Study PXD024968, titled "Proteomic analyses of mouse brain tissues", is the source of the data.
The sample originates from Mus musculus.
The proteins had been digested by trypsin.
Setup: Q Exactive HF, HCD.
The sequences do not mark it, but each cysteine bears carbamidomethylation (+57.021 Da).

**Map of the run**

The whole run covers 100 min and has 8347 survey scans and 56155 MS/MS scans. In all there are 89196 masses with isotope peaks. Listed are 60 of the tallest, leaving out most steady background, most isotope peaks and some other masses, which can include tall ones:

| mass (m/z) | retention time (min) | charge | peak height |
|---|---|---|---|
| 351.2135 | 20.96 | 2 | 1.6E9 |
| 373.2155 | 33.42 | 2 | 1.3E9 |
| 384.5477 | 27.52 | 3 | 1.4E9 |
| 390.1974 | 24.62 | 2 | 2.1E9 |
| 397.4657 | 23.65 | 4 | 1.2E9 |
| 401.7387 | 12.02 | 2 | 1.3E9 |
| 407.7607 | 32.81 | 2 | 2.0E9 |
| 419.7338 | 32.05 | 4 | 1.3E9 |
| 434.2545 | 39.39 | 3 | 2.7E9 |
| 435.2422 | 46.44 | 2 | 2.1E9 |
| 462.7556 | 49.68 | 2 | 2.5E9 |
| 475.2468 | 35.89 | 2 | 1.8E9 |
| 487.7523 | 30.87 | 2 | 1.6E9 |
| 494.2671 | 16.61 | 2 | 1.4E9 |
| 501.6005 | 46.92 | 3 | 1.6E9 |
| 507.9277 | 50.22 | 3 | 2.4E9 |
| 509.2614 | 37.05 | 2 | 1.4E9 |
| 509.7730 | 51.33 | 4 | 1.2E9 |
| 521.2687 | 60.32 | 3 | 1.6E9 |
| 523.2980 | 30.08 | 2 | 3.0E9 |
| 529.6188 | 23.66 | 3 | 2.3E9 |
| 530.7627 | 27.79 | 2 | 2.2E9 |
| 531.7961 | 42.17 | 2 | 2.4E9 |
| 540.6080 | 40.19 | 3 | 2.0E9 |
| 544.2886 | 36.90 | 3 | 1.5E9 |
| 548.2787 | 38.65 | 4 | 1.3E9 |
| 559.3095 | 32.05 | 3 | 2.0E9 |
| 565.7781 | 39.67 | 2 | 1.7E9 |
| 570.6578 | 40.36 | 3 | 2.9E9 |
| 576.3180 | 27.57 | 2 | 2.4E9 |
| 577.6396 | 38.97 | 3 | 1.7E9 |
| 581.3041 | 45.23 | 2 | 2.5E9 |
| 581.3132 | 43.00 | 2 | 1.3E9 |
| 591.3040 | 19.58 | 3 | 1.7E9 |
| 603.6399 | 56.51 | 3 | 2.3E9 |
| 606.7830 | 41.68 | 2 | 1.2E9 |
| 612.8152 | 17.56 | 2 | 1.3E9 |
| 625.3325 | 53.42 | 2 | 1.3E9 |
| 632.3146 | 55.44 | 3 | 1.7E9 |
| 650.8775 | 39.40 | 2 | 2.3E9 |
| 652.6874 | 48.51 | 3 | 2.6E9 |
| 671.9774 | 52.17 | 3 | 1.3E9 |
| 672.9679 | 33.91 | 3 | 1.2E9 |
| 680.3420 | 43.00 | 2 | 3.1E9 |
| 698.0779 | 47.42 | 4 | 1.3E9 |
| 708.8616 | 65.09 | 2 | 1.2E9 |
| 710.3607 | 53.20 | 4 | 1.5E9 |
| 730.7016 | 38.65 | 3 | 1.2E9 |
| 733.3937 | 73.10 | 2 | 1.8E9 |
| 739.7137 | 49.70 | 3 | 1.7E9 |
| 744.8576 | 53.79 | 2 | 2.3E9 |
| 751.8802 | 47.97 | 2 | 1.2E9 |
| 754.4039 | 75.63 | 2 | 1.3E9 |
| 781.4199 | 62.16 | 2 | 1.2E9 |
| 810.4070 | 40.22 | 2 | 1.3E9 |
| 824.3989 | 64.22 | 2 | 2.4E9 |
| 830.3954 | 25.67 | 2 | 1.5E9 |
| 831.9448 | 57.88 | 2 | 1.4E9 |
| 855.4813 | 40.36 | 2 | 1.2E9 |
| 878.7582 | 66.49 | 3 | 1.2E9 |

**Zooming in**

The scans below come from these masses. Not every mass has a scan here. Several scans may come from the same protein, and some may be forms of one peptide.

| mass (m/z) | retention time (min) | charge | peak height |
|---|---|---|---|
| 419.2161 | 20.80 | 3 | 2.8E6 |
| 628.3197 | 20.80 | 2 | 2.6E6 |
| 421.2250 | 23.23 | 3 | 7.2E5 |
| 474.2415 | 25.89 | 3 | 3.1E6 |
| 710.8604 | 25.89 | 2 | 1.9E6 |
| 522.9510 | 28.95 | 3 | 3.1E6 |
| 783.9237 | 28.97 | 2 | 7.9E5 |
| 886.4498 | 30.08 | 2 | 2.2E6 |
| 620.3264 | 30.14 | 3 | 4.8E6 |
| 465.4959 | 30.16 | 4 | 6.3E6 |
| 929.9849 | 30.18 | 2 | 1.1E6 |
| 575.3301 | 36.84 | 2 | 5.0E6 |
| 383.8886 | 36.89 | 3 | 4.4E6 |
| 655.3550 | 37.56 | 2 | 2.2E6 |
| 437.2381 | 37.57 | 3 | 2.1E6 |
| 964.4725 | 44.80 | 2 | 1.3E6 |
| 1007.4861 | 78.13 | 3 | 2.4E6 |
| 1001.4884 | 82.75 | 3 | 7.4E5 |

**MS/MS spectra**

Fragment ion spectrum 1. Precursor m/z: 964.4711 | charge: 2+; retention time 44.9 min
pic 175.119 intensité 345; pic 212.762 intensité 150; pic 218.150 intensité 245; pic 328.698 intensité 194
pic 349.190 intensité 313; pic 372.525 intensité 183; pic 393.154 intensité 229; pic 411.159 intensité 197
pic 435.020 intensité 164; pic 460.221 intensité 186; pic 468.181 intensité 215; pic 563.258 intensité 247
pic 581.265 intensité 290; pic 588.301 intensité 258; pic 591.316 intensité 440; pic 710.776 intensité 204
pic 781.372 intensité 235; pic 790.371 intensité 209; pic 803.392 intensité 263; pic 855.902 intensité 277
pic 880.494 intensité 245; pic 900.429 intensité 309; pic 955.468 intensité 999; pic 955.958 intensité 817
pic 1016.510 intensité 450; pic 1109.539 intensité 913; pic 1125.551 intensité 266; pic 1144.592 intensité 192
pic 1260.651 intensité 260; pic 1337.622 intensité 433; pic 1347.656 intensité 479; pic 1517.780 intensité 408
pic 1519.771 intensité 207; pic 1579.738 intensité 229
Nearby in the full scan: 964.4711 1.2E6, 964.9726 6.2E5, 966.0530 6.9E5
Ions assigned: 218.150 [y_2], 349.190 [y_3], 393.154 [b_4-H2O], 411.159 [b_4], 460.221 [y_4-H2O], 468.181 [b_5], 563.258 [b_6-H2O], 581.265 [b_6], 591.316 [y_5], 781.372 [b_15-H2O 2+], 790.371 [b_15 2+], 803.392 [y_7], 855.902 [b_16 2+], 955.468 [parent-H2O 2+], 955.958 [parent-NH3 2+], 1016.510 [y_9], 1125.551 [b_11], 1260.651 [y_11], 1337.622 [b_13], 1347.656 [y_12], 1517.780 [y_14], 1579.738 [b_15]
Sequence: EGSHGLSMLGRPDIEMAK
Probability correct: 99%
From: Nebulin (Neb, A0A571BF58)

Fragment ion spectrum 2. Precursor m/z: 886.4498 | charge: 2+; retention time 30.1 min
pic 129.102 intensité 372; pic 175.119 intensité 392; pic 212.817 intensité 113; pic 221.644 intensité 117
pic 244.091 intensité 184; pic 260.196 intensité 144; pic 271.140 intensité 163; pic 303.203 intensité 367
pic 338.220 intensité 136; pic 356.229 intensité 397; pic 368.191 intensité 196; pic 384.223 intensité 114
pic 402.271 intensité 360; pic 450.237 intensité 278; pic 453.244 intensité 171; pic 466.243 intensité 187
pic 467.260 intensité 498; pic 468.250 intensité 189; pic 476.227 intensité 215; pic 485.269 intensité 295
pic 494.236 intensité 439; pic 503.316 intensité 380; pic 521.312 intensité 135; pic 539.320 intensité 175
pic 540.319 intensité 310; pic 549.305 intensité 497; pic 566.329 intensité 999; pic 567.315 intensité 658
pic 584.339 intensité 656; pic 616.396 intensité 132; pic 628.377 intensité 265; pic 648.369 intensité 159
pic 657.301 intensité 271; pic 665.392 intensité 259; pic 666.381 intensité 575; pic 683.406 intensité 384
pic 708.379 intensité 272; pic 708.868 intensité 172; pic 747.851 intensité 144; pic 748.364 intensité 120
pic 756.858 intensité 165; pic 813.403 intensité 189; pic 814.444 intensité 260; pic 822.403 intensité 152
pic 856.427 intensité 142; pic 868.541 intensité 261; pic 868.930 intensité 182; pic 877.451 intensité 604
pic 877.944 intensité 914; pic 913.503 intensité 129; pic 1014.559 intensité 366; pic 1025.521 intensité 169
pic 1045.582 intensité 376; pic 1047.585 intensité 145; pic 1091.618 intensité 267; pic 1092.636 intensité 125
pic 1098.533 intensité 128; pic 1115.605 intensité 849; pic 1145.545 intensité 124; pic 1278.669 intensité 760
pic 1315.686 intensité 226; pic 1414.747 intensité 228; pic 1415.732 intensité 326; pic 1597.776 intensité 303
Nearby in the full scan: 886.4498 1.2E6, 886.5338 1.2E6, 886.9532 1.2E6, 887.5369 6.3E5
Ions assigned: 129.102 [y_1-H2O], 244.091 [b_2], 260.196 [y_2], 466.243 [a_4], 476.227 [b_4-H2O], 494.236 [b_4], 549.305 [y_10-H2O 2+], 628.377 [y_5], 657.301 [b_5], 747.851 [b_13-H2O 2+], 756.858 [b_13 2+], 813.403 [b_14 2+], 814.444 [y_7], 877.451 [parent-H2O 2+], 877.944 [parent-NH3 2+], 913.503 [y_8], 1014.559 [y_9], 1115.605 [y_10], 1278.669 [y_11], 1415.732 [y_12]
Sequence: ENLHYTTVADRPDIK
Probability correct: 99%
From: Nebulin (Neb, A0A571BF58)

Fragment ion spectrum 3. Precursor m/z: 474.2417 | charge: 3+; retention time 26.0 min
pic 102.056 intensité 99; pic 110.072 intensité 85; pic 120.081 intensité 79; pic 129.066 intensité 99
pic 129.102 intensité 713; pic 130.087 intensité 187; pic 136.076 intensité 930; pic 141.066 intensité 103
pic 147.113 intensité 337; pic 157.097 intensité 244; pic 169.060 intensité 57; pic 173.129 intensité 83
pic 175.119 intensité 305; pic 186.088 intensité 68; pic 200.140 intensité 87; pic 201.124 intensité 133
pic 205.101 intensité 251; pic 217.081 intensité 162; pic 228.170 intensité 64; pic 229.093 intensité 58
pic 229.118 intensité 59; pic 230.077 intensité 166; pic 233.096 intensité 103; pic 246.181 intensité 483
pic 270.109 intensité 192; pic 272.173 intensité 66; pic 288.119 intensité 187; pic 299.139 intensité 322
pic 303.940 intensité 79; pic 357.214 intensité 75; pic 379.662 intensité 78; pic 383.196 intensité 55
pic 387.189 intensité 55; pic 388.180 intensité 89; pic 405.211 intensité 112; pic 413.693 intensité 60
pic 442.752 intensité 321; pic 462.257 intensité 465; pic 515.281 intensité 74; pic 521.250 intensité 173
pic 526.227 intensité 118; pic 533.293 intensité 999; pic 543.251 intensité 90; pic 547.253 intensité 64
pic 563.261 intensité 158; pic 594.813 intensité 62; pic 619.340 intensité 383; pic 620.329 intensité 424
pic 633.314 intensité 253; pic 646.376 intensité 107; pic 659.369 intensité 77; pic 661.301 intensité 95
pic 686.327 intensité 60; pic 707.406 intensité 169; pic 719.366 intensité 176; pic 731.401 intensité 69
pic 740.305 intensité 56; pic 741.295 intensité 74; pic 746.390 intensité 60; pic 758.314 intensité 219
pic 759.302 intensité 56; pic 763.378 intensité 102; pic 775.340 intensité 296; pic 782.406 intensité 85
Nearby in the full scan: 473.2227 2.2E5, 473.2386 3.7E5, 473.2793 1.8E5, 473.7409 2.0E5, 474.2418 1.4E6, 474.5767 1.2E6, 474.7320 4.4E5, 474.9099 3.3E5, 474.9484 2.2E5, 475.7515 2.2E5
Ions assigned: 102.056 [immonium E], 129.102 [y_1-H2O], 130.087 [y_1-NH3], 147.113 [y_1], 205.101 [a_2], 228.170 [y_2-H2O], 233.096 [b_2], 246.181 [y_2], 270.109 [int ASE-H2O], 288.119 [int ASE], 357.214 [y_3-H2O], 379.662 [b_7-NH3 2+], 387.189 [int ASEV], 388.180 [b_7 2+], 462.257 [y_4], 515.281 [y_5-H2O], 533.293 [y_5], 547.253 [b_5], 594.813 [y_11 2+], 646.376 [y_6], 661.301 [b_6], 758.314 [b_7-NH3], 775.340 [b_7]
Sequence: TMKDANNLASEVK
Probability correct: 99%
From: Nebulin (Neb, A0A571BF58)

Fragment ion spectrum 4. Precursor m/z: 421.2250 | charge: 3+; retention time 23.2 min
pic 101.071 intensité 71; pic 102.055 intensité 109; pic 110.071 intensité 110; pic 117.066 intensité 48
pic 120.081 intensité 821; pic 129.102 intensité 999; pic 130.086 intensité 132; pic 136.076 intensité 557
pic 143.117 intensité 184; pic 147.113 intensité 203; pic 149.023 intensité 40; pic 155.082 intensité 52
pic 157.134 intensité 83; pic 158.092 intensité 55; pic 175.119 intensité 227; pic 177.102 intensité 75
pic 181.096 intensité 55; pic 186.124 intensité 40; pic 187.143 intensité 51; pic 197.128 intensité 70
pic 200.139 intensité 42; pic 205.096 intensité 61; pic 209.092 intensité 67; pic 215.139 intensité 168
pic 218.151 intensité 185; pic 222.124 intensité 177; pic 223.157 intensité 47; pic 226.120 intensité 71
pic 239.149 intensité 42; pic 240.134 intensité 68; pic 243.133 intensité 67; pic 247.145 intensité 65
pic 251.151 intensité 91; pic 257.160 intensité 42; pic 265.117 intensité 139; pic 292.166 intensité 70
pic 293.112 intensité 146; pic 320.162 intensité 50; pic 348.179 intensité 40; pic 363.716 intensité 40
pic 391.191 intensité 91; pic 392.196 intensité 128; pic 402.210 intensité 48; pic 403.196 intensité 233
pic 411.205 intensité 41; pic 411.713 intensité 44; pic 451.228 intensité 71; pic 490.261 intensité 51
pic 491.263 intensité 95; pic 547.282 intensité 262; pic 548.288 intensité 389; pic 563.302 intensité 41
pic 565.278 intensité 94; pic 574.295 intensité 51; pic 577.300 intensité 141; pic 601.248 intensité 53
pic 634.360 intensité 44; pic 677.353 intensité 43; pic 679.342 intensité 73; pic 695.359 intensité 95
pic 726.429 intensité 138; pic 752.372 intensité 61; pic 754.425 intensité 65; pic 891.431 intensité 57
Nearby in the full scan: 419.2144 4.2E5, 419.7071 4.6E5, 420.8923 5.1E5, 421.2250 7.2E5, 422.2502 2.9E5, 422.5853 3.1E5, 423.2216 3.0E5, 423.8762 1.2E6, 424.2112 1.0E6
Ions assigned: 101.071 [immonium Q], 102.055 [immonium E], 120.081 [immonium F], 129.102 [y_1-H2O], 130.086 [y_1-NH3], 147.113 [y_1], 200.139 [y_2-H2O], 215.139 [a_2], 218.151 [y_2], 243.133 [b_2], 565.278 [y_10-H2O 2+], 574.295 [y_10 2+], 577.300 [y_5]
Sequence: IEAQNKPFDAK selected as M+1
Probability correct: 80%
Runners-up: YKYKEVFER - 15%
From: Myosin-4 (Myh4, Q5SX39) (or a close relative), if the peptide is right

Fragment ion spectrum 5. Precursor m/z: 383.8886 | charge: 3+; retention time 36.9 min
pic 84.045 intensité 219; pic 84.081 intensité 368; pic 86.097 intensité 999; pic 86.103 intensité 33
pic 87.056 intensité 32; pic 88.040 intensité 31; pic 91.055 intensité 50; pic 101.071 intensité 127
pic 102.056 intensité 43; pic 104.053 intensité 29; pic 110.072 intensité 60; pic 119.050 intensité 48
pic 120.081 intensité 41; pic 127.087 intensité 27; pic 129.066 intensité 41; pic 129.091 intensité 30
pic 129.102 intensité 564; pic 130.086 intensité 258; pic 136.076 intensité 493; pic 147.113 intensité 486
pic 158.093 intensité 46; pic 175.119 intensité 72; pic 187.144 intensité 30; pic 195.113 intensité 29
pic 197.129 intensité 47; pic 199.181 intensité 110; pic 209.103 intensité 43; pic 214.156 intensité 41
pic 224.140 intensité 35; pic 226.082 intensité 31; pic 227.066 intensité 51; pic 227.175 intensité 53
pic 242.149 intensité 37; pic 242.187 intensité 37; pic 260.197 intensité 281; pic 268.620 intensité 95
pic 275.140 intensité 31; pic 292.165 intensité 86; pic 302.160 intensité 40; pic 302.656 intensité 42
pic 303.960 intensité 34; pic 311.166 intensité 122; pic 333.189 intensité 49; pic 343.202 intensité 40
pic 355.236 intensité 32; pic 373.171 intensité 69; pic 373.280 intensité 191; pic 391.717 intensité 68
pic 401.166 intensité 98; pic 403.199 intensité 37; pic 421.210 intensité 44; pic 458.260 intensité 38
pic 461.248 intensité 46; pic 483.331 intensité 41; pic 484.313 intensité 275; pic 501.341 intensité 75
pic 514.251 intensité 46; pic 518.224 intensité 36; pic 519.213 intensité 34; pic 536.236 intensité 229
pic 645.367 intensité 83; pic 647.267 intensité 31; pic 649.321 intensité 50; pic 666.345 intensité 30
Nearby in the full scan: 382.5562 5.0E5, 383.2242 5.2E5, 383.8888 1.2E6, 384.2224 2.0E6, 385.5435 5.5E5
Ions assigned: 84.045 [immonium E-H2O], 84.081 [immonium K-NH3], 86.097 [immonium L/I], 88.040 [immonium D], 101.071 [immonium Q], 102.056 [immonium E], 129.102 [y_1-H2O], 130.086 [y_1-NH3], 136.076 [immonium Y], 147.113 [y_1], 187.144 [y_3 2+], 199.181 [int IL-CO], 214.156 [int LQ-CO], 227.175 [int IL], 242.149 [int LQ], 242.187 [y_2-H2O], 260.197 [y_2], 268.620 [b_4 2+], 275.140 [b_2-NH3], 292.165 [b_2], 355.236 [int LQI], 373.171 [int KED], 373.280 [y_3], 403.199 [b_3-H2O], 421.210 [b_3], 483.331 [y_4-H2O], 484.313 [y_4-NH3], 501.341 [y_4], 518.224 [b_4-H2O], 519.213 [b_4-NH3], 536.236 [b_4], 649.321 [b_5]
Sequence: YKEDLQILK
Probability correct: 99%
From: Nebulin (Neb, A0A571BF58)

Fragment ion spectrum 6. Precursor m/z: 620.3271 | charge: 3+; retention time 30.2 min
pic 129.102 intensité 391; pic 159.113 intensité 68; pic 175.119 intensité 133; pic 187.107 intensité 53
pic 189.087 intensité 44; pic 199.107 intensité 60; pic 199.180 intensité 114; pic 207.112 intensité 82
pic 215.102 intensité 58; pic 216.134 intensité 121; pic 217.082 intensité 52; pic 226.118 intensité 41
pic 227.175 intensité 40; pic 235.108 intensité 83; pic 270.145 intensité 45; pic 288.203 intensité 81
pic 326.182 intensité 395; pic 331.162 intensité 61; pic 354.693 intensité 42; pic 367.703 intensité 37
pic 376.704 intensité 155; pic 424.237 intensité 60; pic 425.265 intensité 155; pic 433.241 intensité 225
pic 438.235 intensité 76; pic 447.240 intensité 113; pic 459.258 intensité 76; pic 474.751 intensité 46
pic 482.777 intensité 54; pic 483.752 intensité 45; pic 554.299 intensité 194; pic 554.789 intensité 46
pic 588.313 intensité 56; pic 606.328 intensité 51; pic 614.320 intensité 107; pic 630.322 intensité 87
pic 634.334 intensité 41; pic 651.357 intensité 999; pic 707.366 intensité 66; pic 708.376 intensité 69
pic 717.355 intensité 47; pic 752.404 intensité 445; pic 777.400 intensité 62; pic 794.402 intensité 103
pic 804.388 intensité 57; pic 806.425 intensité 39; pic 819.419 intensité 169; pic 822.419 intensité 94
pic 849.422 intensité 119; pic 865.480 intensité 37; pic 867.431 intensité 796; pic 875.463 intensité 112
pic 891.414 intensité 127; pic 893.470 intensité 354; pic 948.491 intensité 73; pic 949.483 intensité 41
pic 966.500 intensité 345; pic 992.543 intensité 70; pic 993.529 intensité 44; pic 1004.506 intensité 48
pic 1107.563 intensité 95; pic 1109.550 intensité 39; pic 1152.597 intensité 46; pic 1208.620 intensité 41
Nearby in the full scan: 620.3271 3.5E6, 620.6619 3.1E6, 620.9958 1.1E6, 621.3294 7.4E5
Ions assigned: 159.113 [int SV-CO], 175.119 [y_1], 187.107 [int SV], 189.087 [int TS], 199.107 [b_2-NH3], 215.102 [int VD], 216.134 [b_2], 217.082 [int DT], 288.203 [y_2], 326.182 [y_5 2+], 331.162 [b_3], 367.703 [y_6-H2O 2+], 376.704 [y_6 2+], 425.265 [y_3], 438.235 [b_8-H2O 2+], 447.240 [b_8 2+], 459.258 [b_4], 474.751 [y_8-H2O 2+], 483.752 [y_8 2+], 554.299 [y_4], 588.313 [b_5-H2O], 606.328 [b_5], 614.320 [parent-H2O 3+], 634.334 [y_5-NH3], 651.357 [y_5], 707.366 [b_6], 752.404 [y_6], 794.402 [b_7], 822.419 [y_14 2+], 849.422 [y_7-H2O], 865.480 [a_8], 867.431 [y_7], 875.463 [b_8-H2O], 893.470 [b_8], 948.491 [y_8-H2O], 949.483 [y_8-NH3], 966.500 [y_8], 992.543 [b_9], 1107.563 [b_10], 1152.597 [y_10], 1208.620 [b_11]
Sequence: SKDKFTSVVDTPEHLR
Probability correct: 99%
From: Nebulin (Neb, A0A571BF58)

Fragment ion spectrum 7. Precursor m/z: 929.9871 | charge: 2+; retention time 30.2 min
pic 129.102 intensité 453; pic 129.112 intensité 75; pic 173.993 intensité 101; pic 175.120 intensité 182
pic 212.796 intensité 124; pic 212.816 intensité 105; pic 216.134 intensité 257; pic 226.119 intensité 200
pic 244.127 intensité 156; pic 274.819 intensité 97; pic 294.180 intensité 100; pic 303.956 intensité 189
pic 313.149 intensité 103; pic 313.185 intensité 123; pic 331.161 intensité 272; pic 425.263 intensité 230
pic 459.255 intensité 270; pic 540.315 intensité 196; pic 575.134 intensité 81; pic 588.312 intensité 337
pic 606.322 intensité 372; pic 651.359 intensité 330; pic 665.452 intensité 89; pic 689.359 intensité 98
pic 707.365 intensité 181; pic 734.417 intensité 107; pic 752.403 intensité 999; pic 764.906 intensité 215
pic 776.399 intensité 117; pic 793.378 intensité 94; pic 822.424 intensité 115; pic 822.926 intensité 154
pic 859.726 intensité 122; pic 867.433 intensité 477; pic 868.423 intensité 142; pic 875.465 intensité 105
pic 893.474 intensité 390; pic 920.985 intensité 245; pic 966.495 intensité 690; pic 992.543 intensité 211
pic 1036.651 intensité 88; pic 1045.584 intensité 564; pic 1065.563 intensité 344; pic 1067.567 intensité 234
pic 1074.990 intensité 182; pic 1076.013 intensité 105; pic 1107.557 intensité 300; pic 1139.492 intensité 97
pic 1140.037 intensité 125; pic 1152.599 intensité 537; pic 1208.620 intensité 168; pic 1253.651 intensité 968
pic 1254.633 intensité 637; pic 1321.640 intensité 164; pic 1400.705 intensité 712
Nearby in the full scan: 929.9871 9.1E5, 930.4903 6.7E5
Same neutral mass as scan 6, at another charge and at about the same time. Shared peaks include scan 6's y_1, y_3, y_5, y_6, y_7, y_8, y_10 and y_14 2+.
Ions assigned: 129.112 [immonium R], 175.120 [y_1], 216.134 [b_2], 244.127 [int KD], 313.149 [b_3-H2O], 331.161 [b_3], 425.263 [y_3], 459.255 [b_4], 588.312 [b_5-H2O], 606.322 [b_5], 651.359 [y_5], 689.359 [b_6-H2O], 707.365 [b_6], 752.403 [y_6], 764.906 [y_13 2+], 776.399 [b_7-H2O], 822.424 [y_14 2+], 822.926 [y_14 2+ M+1], 867.433 [y_7], 875.465 [b_8-H2O], 893.474 [b_8], 920.985 [parent-H2O 2+], 966.495 [y_8], 992.543 [b_9], 1065.563 [y_9], 1107.557 [b_10], 1152.599 [y_10], 1208.620 [b_11], 1253.651 [y_11], 1400.705 [y_12]
Sequence: SKDKFTSVVDTPEHLR
Probability correct: 99%
From: Nebulin (Neb, A0A571BF58)

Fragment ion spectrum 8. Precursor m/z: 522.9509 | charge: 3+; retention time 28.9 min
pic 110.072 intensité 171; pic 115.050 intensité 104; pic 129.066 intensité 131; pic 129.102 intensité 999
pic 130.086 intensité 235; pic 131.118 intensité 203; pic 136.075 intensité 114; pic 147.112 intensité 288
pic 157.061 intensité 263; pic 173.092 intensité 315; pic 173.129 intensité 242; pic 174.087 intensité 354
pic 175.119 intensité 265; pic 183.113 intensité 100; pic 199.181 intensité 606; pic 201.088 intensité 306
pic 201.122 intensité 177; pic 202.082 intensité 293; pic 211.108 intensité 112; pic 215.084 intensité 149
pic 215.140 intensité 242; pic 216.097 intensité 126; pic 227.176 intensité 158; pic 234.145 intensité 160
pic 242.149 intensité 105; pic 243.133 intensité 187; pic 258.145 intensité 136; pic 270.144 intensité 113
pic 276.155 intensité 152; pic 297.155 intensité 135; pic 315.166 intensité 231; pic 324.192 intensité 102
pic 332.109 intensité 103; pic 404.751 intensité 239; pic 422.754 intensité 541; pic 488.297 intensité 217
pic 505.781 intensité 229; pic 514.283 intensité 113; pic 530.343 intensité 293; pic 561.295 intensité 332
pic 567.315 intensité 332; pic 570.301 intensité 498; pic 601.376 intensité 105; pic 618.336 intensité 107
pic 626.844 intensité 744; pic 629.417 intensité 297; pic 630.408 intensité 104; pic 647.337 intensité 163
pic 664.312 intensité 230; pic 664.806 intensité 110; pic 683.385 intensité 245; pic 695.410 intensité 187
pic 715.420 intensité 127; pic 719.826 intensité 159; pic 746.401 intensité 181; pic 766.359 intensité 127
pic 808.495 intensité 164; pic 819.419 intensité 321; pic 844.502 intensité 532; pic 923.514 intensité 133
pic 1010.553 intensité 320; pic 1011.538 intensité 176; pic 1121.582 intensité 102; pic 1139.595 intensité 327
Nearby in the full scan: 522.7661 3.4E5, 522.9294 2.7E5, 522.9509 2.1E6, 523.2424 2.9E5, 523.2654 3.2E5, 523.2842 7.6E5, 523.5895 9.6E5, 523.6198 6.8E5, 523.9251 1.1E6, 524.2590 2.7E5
Ions assigned: 129.102 [y_1-H2O], 130.086 [y_1-NH3], 136.075 [immonium Y], 147.112 [y_1], 174.087 [a_2], 202.082 [b_2], 258.145 [y_2-H2O], 276.155 [y_2], 297.155 [b_3-H2O], 315.166 [b_3], 332.109 [int ESD], 404.751 [y_6 2+], 505.781 [y_8 2+], 561.295 [y_9-H2O 2+], 567.315 [y_4], 570.301 [y_9 2+], 618.336 [y_10-NH3 2+], 626.844 [y_10 2+], 683.385 [y_11 2+], 695.410 [y_5], 808.495 [y_6], 923.514 [y_7], 1010.553 [y_8], 1121.582 [y_9-H2O], 1139.595 [y_9]
Sequence: NSLIESDLKYKEK
Probability correct: 99%
From: Nebulin (Neb, A0A571BF58)

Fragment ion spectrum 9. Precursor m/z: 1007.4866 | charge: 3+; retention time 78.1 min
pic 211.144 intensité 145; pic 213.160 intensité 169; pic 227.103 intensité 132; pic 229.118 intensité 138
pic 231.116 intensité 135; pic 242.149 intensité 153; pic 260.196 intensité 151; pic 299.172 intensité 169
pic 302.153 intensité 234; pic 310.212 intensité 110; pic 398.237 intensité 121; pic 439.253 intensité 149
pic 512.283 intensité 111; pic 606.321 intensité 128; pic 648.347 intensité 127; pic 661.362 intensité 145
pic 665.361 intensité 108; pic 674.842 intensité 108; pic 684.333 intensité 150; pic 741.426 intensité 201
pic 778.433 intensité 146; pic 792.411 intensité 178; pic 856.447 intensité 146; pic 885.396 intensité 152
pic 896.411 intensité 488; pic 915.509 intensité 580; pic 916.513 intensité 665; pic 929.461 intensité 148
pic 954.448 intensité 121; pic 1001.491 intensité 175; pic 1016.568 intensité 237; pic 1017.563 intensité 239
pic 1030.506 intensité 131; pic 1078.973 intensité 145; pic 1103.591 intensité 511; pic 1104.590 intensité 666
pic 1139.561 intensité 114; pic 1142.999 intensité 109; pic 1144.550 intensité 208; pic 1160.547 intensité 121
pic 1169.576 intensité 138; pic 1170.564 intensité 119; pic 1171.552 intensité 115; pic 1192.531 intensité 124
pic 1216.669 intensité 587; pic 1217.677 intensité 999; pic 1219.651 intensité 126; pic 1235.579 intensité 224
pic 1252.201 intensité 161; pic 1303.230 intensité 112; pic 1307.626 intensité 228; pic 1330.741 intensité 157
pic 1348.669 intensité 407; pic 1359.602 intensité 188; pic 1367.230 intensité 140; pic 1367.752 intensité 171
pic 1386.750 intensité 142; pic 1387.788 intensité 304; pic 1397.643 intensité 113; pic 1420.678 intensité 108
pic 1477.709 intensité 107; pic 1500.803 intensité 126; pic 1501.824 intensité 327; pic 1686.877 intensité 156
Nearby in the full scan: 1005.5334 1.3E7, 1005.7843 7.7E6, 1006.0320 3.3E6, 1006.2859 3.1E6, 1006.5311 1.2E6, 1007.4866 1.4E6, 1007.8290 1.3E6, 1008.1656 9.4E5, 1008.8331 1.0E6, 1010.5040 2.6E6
Ions assigned: 260.196 [y_2], 661.362 [y_5], 792.411 [y_6], 929.461 [y_7], 954.448 [b_8-H2O], 1001.491 [parent-H2O 3+], 1030.506 [y_8], 1144.550 [y_9], 1171.552 [b_20-H2O 2+], 1307.626 [y_10], 1420.678 [y_11]
Sequence: QGCN[+0.9840]EILRPDMLTALYNTHMWSQIK
Probability correct: 70%
Runners-up: QGCNEILRPDMLTALYNTHMWSQIK selected as M+1 - 15%
From: Nebulin (Neb, A0A571BF58)

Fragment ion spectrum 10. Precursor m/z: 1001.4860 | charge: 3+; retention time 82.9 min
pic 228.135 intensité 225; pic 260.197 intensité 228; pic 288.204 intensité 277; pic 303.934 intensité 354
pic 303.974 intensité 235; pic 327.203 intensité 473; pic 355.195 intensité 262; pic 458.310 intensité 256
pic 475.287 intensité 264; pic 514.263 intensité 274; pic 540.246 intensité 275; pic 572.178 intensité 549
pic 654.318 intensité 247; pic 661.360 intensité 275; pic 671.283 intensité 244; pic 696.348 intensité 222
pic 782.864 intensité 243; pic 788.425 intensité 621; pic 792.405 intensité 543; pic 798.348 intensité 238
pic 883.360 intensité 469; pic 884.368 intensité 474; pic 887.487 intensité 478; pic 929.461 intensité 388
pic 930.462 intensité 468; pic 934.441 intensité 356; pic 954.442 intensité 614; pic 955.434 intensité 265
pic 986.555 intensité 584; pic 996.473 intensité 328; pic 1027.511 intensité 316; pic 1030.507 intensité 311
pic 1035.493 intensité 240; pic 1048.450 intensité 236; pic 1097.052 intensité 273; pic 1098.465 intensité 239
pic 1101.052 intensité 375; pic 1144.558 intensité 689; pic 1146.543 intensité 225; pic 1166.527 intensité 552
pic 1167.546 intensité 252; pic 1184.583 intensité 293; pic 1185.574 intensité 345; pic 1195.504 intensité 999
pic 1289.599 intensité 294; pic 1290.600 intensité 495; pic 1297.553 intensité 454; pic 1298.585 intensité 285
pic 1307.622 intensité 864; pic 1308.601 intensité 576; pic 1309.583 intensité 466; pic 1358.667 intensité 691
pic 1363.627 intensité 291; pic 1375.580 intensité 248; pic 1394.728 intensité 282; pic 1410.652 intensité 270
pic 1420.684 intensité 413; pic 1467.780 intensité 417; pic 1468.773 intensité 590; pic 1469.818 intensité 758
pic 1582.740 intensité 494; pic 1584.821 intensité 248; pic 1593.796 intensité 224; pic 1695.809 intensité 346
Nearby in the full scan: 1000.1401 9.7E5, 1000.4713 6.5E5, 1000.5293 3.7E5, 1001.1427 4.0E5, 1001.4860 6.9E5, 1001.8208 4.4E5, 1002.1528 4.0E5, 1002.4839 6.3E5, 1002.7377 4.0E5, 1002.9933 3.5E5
Ions assigned: 260.197 [y_2], 475.287 [y_4], 572.178 [b_5], 654.318 [y_10 2+], 661.360 [y_5], 782.864 [b_14-H2O 2+], 792.405 [y_6], 798.348 [b_7], 929.461 [y_7], 954.442 [b_8], 1030.507 [y_8], 1144.558 [y_9], 1166.527 [b_10], 1289.599 [y_10-H2O], 1290.600 [y_10-NH3], 1297.553 [b_11], 1307.622 [y_10], 1363.627 [b_23-NH3 2+], 1410.652 [b_12], 1420.684 [y_11], 1582.740 [b_14], 1695.809 [b_15]
Sequence: [-17.0265]-QGCNEILRPDMLTALYNTHMWSQIK
Probability correct: 99%
From: Nebulin (Neb, A0A571BF58)

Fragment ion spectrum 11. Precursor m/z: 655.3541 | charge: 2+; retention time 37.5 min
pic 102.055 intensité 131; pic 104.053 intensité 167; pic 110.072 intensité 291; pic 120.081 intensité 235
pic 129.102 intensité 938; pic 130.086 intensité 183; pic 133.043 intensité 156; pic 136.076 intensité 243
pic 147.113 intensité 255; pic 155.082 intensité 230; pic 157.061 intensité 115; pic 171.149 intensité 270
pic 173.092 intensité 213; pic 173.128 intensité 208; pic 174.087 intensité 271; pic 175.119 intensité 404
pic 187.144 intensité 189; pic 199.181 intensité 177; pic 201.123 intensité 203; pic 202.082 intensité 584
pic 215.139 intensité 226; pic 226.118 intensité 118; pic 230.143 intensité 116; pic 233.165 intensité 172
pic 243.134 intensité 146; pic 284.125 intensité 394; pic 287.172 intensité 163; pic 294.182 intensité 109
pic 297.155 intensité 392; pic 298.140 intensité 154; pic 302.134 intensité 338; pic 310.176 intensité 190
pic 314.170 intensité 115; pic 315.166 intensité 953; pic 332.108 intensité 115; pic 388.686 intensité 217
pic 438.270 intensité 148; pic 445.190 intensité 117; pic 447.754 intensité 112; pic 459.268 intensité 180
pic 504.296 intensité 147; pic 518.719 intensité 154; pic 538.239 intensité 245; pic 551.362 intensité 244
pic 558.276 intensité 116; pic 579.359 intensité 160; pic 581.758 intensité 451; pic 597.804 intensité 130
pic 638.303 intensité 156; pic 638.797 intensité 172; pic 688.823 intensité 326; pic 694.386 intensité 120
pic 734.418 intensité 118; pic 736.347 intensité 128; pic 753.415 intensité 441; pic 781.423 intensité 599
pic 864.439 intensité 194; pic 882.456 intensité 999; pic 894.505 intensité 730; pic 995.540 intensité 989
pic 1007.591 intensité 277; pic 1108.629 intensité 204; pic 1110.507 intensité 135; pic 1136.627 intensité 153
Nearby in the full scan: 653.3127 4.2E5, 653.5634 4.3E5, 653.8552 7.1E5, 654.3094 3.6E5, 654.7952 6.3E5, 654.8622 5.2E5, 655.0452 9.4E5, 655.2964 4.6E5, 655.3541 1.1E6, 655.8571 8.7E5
Relative to scan 8, this peptide measures about 257.14 Da lighter. Shared peaks include that scan's b_2, b_3 and y_1. Moved by the same mass: scan 8's y_4 to 310.176 (y_2 here), y_5 to 438.270 (y_3 here), y_8 to 753.415 (y_6 here), y_9 to 882.456 (y_7 here).
Ions assigned: 102.055 [immonium E], 129.102 [y_1-H2O], 130.086 [y_1-NH3], 136.076 [immonium Y], 147.113 [y_1], 174.087 [a_2], 202.082 [b_2], 287.172 [a_3], 297.155 [b_3-H2O], 298.140 [b_3-NH3], 310.176 [y_2], 315.166 [b_3], 332.108 [int ESD], 438.270 [y_3], 445.190 [int IESD], 753.415 [y_6], 864.439 [y_7-H2O], 882.456 [y_7], 995.540 [y_8], 1108.629 [y_9]
Sequence: NSLIESDLKYK
Probability correct: 99%
From: Nebulin (Neb, A0A571BF58)
Probable second peptide in the scan: ATEILSDKIYR (2+, m/z 654.86): 173.092 [b_2], 175.119 [y_1], 302.134 [b_3], 579.359 [y_4], 694.386 [y_5], 781.423 [y_6], 894.505 [y_7], 1007.591 [y_8], 1136.627 [y_9]

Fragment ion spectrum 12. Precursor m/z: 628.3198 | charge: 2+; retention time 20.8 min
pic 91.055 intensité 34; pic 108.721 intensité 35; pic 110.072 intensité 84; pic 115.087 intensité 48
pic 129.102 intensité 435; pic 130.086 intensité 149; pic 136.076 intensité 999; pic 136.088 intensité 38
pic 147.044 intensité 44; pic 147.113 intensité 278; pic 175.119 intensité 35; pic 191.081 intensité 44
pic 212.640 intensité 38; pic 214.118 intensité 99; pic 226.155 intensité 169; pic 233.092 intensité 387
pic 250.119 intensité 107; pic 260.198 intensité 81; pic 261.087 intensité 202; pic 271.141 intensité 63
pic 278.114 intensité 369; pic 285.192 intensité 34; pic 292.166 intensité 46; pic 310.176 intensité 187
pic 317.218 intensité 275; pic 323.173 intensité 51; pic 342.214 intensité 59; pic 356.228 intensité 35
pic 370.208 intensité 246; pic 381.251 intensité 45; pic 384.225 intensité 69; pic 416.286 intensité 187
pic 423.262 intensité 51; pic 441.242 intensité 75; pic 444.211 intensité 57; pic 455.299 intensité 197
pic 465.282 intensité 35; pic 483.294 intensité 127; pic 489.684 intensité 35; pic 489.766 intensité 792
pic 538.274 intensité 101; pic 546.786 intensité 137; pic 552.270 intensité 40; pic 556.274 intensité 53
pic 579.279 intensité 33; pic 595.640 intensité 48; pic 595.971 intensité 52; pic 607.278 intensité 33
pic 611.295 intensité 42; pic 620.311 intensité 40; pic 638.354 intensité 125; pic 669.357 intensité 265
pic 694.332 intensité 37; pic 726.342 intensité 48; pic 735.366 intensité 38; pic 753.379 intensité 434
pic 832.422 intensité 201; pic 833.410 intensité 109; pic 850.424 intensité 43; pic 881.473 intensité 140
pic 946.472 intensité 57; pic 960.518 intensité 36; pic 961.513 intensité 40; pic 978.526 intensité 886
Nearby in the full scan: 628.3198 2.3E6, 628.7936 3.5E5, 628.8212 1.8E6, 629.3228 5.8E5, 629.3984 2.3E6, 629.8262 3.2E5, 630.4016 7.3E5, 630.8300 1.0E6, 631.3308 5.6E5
Ions assigned: 129.102 [y_1-H2O], 130.086 [y_1-NH3], 136.076 [immonium Y], 147.113 [y_1], 226.155 [int PK], 250.119 [a_2], 261.087 [b_2-NH3], 278.114 [b_2], 292.166 [y_2-H2O], 310.176 [y_2], 423.262 [y_3], 441.242 [y_7 2+], 444.211 [int DSQL], 489.766 [y_8 2+], 538.274 [y_9-NH3 2+], 546.786 [y_9 2+], 556.274 [int PKDSQ], 638.354 [y_5], 669.357 [int PKDSQL], 735.366 [y_6-H2O], 753.379 [y_6], 881.473 [y_7], 946.472 [b_8], 960.518 [y_8-H2O], 961.513 [y_8-H2O M+1], 978.526 [y_8]
Sequence: YNPKDSQLYK
Probability correct: 99%
From: Nebulin (Neb, A0A571BF58)

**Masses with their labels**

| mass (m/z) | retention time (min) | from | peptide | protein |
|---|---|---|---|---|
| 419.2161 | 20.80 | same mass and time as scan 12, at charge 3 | YNPKDSQLYK | Neb |
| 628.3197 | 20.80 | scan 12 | YNPKDSQLYK | Neb |
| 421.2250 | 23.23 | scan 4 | IEAQNKPFDAK selected as M+1 (uncertain) | Myh4 (or a close relative), if the peptide is right |
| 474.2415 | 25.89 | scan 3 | TMKDANNLASEVK | Neb |
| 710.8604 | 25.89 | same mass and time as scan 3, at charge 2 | TMKDANNLASEVK | Neb |
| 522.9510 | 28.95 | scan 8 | NSLIESDLKYKEK | Neb |
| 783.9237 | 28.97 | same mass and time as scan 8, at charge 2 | NSLIESDLKYKEK | Neb |
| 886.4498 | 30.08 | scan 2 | ENLHYTTVADRPDIK | Neb |
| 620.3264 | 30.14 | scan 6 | SKDKFTSVVDTPEHLR | Neb |
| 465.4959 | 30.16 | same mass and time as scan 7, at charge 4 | SKDKFTSVVDTPEHLR | Neb |
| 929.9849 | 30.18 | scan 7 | SKDKFTSVVDTPEHLR | Neb |
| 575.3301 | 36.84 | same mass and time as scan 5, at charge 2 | YKEDLQILK | Neb |
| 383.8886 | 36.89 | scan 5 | YKEDLQILK | Neb |
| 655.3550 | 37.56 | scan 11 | NSLIESDLKYK | Neb |
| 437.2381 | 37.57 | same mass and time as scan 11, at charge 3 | NSLIESDLKYK | Neb |
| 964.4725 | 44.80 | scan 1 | EGSHGLSMLGRPDIEMAK | Neb |
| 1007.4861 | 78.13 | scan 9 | QGCN[+0.9840]EILRPDMLTALYNTHMWSQIK (uncertain) | Neb |
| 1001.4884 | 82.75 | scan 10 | [-17.0265]-QGCNEILRPDMLTALYNTHMWSQIK | Neb |

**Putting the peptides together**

- Scans 1, 2, 3, 5, 6, 7, 8, 9, 10, 11 and 12: 9 peptides of Nebulin (Neb, A0A571BF58). These scans cover residues 5815-5823, 6175-6199, 6207-6222, 6367-6379, 6491-6505, 6526-6543 and 6568-6590 of its 7523 residues.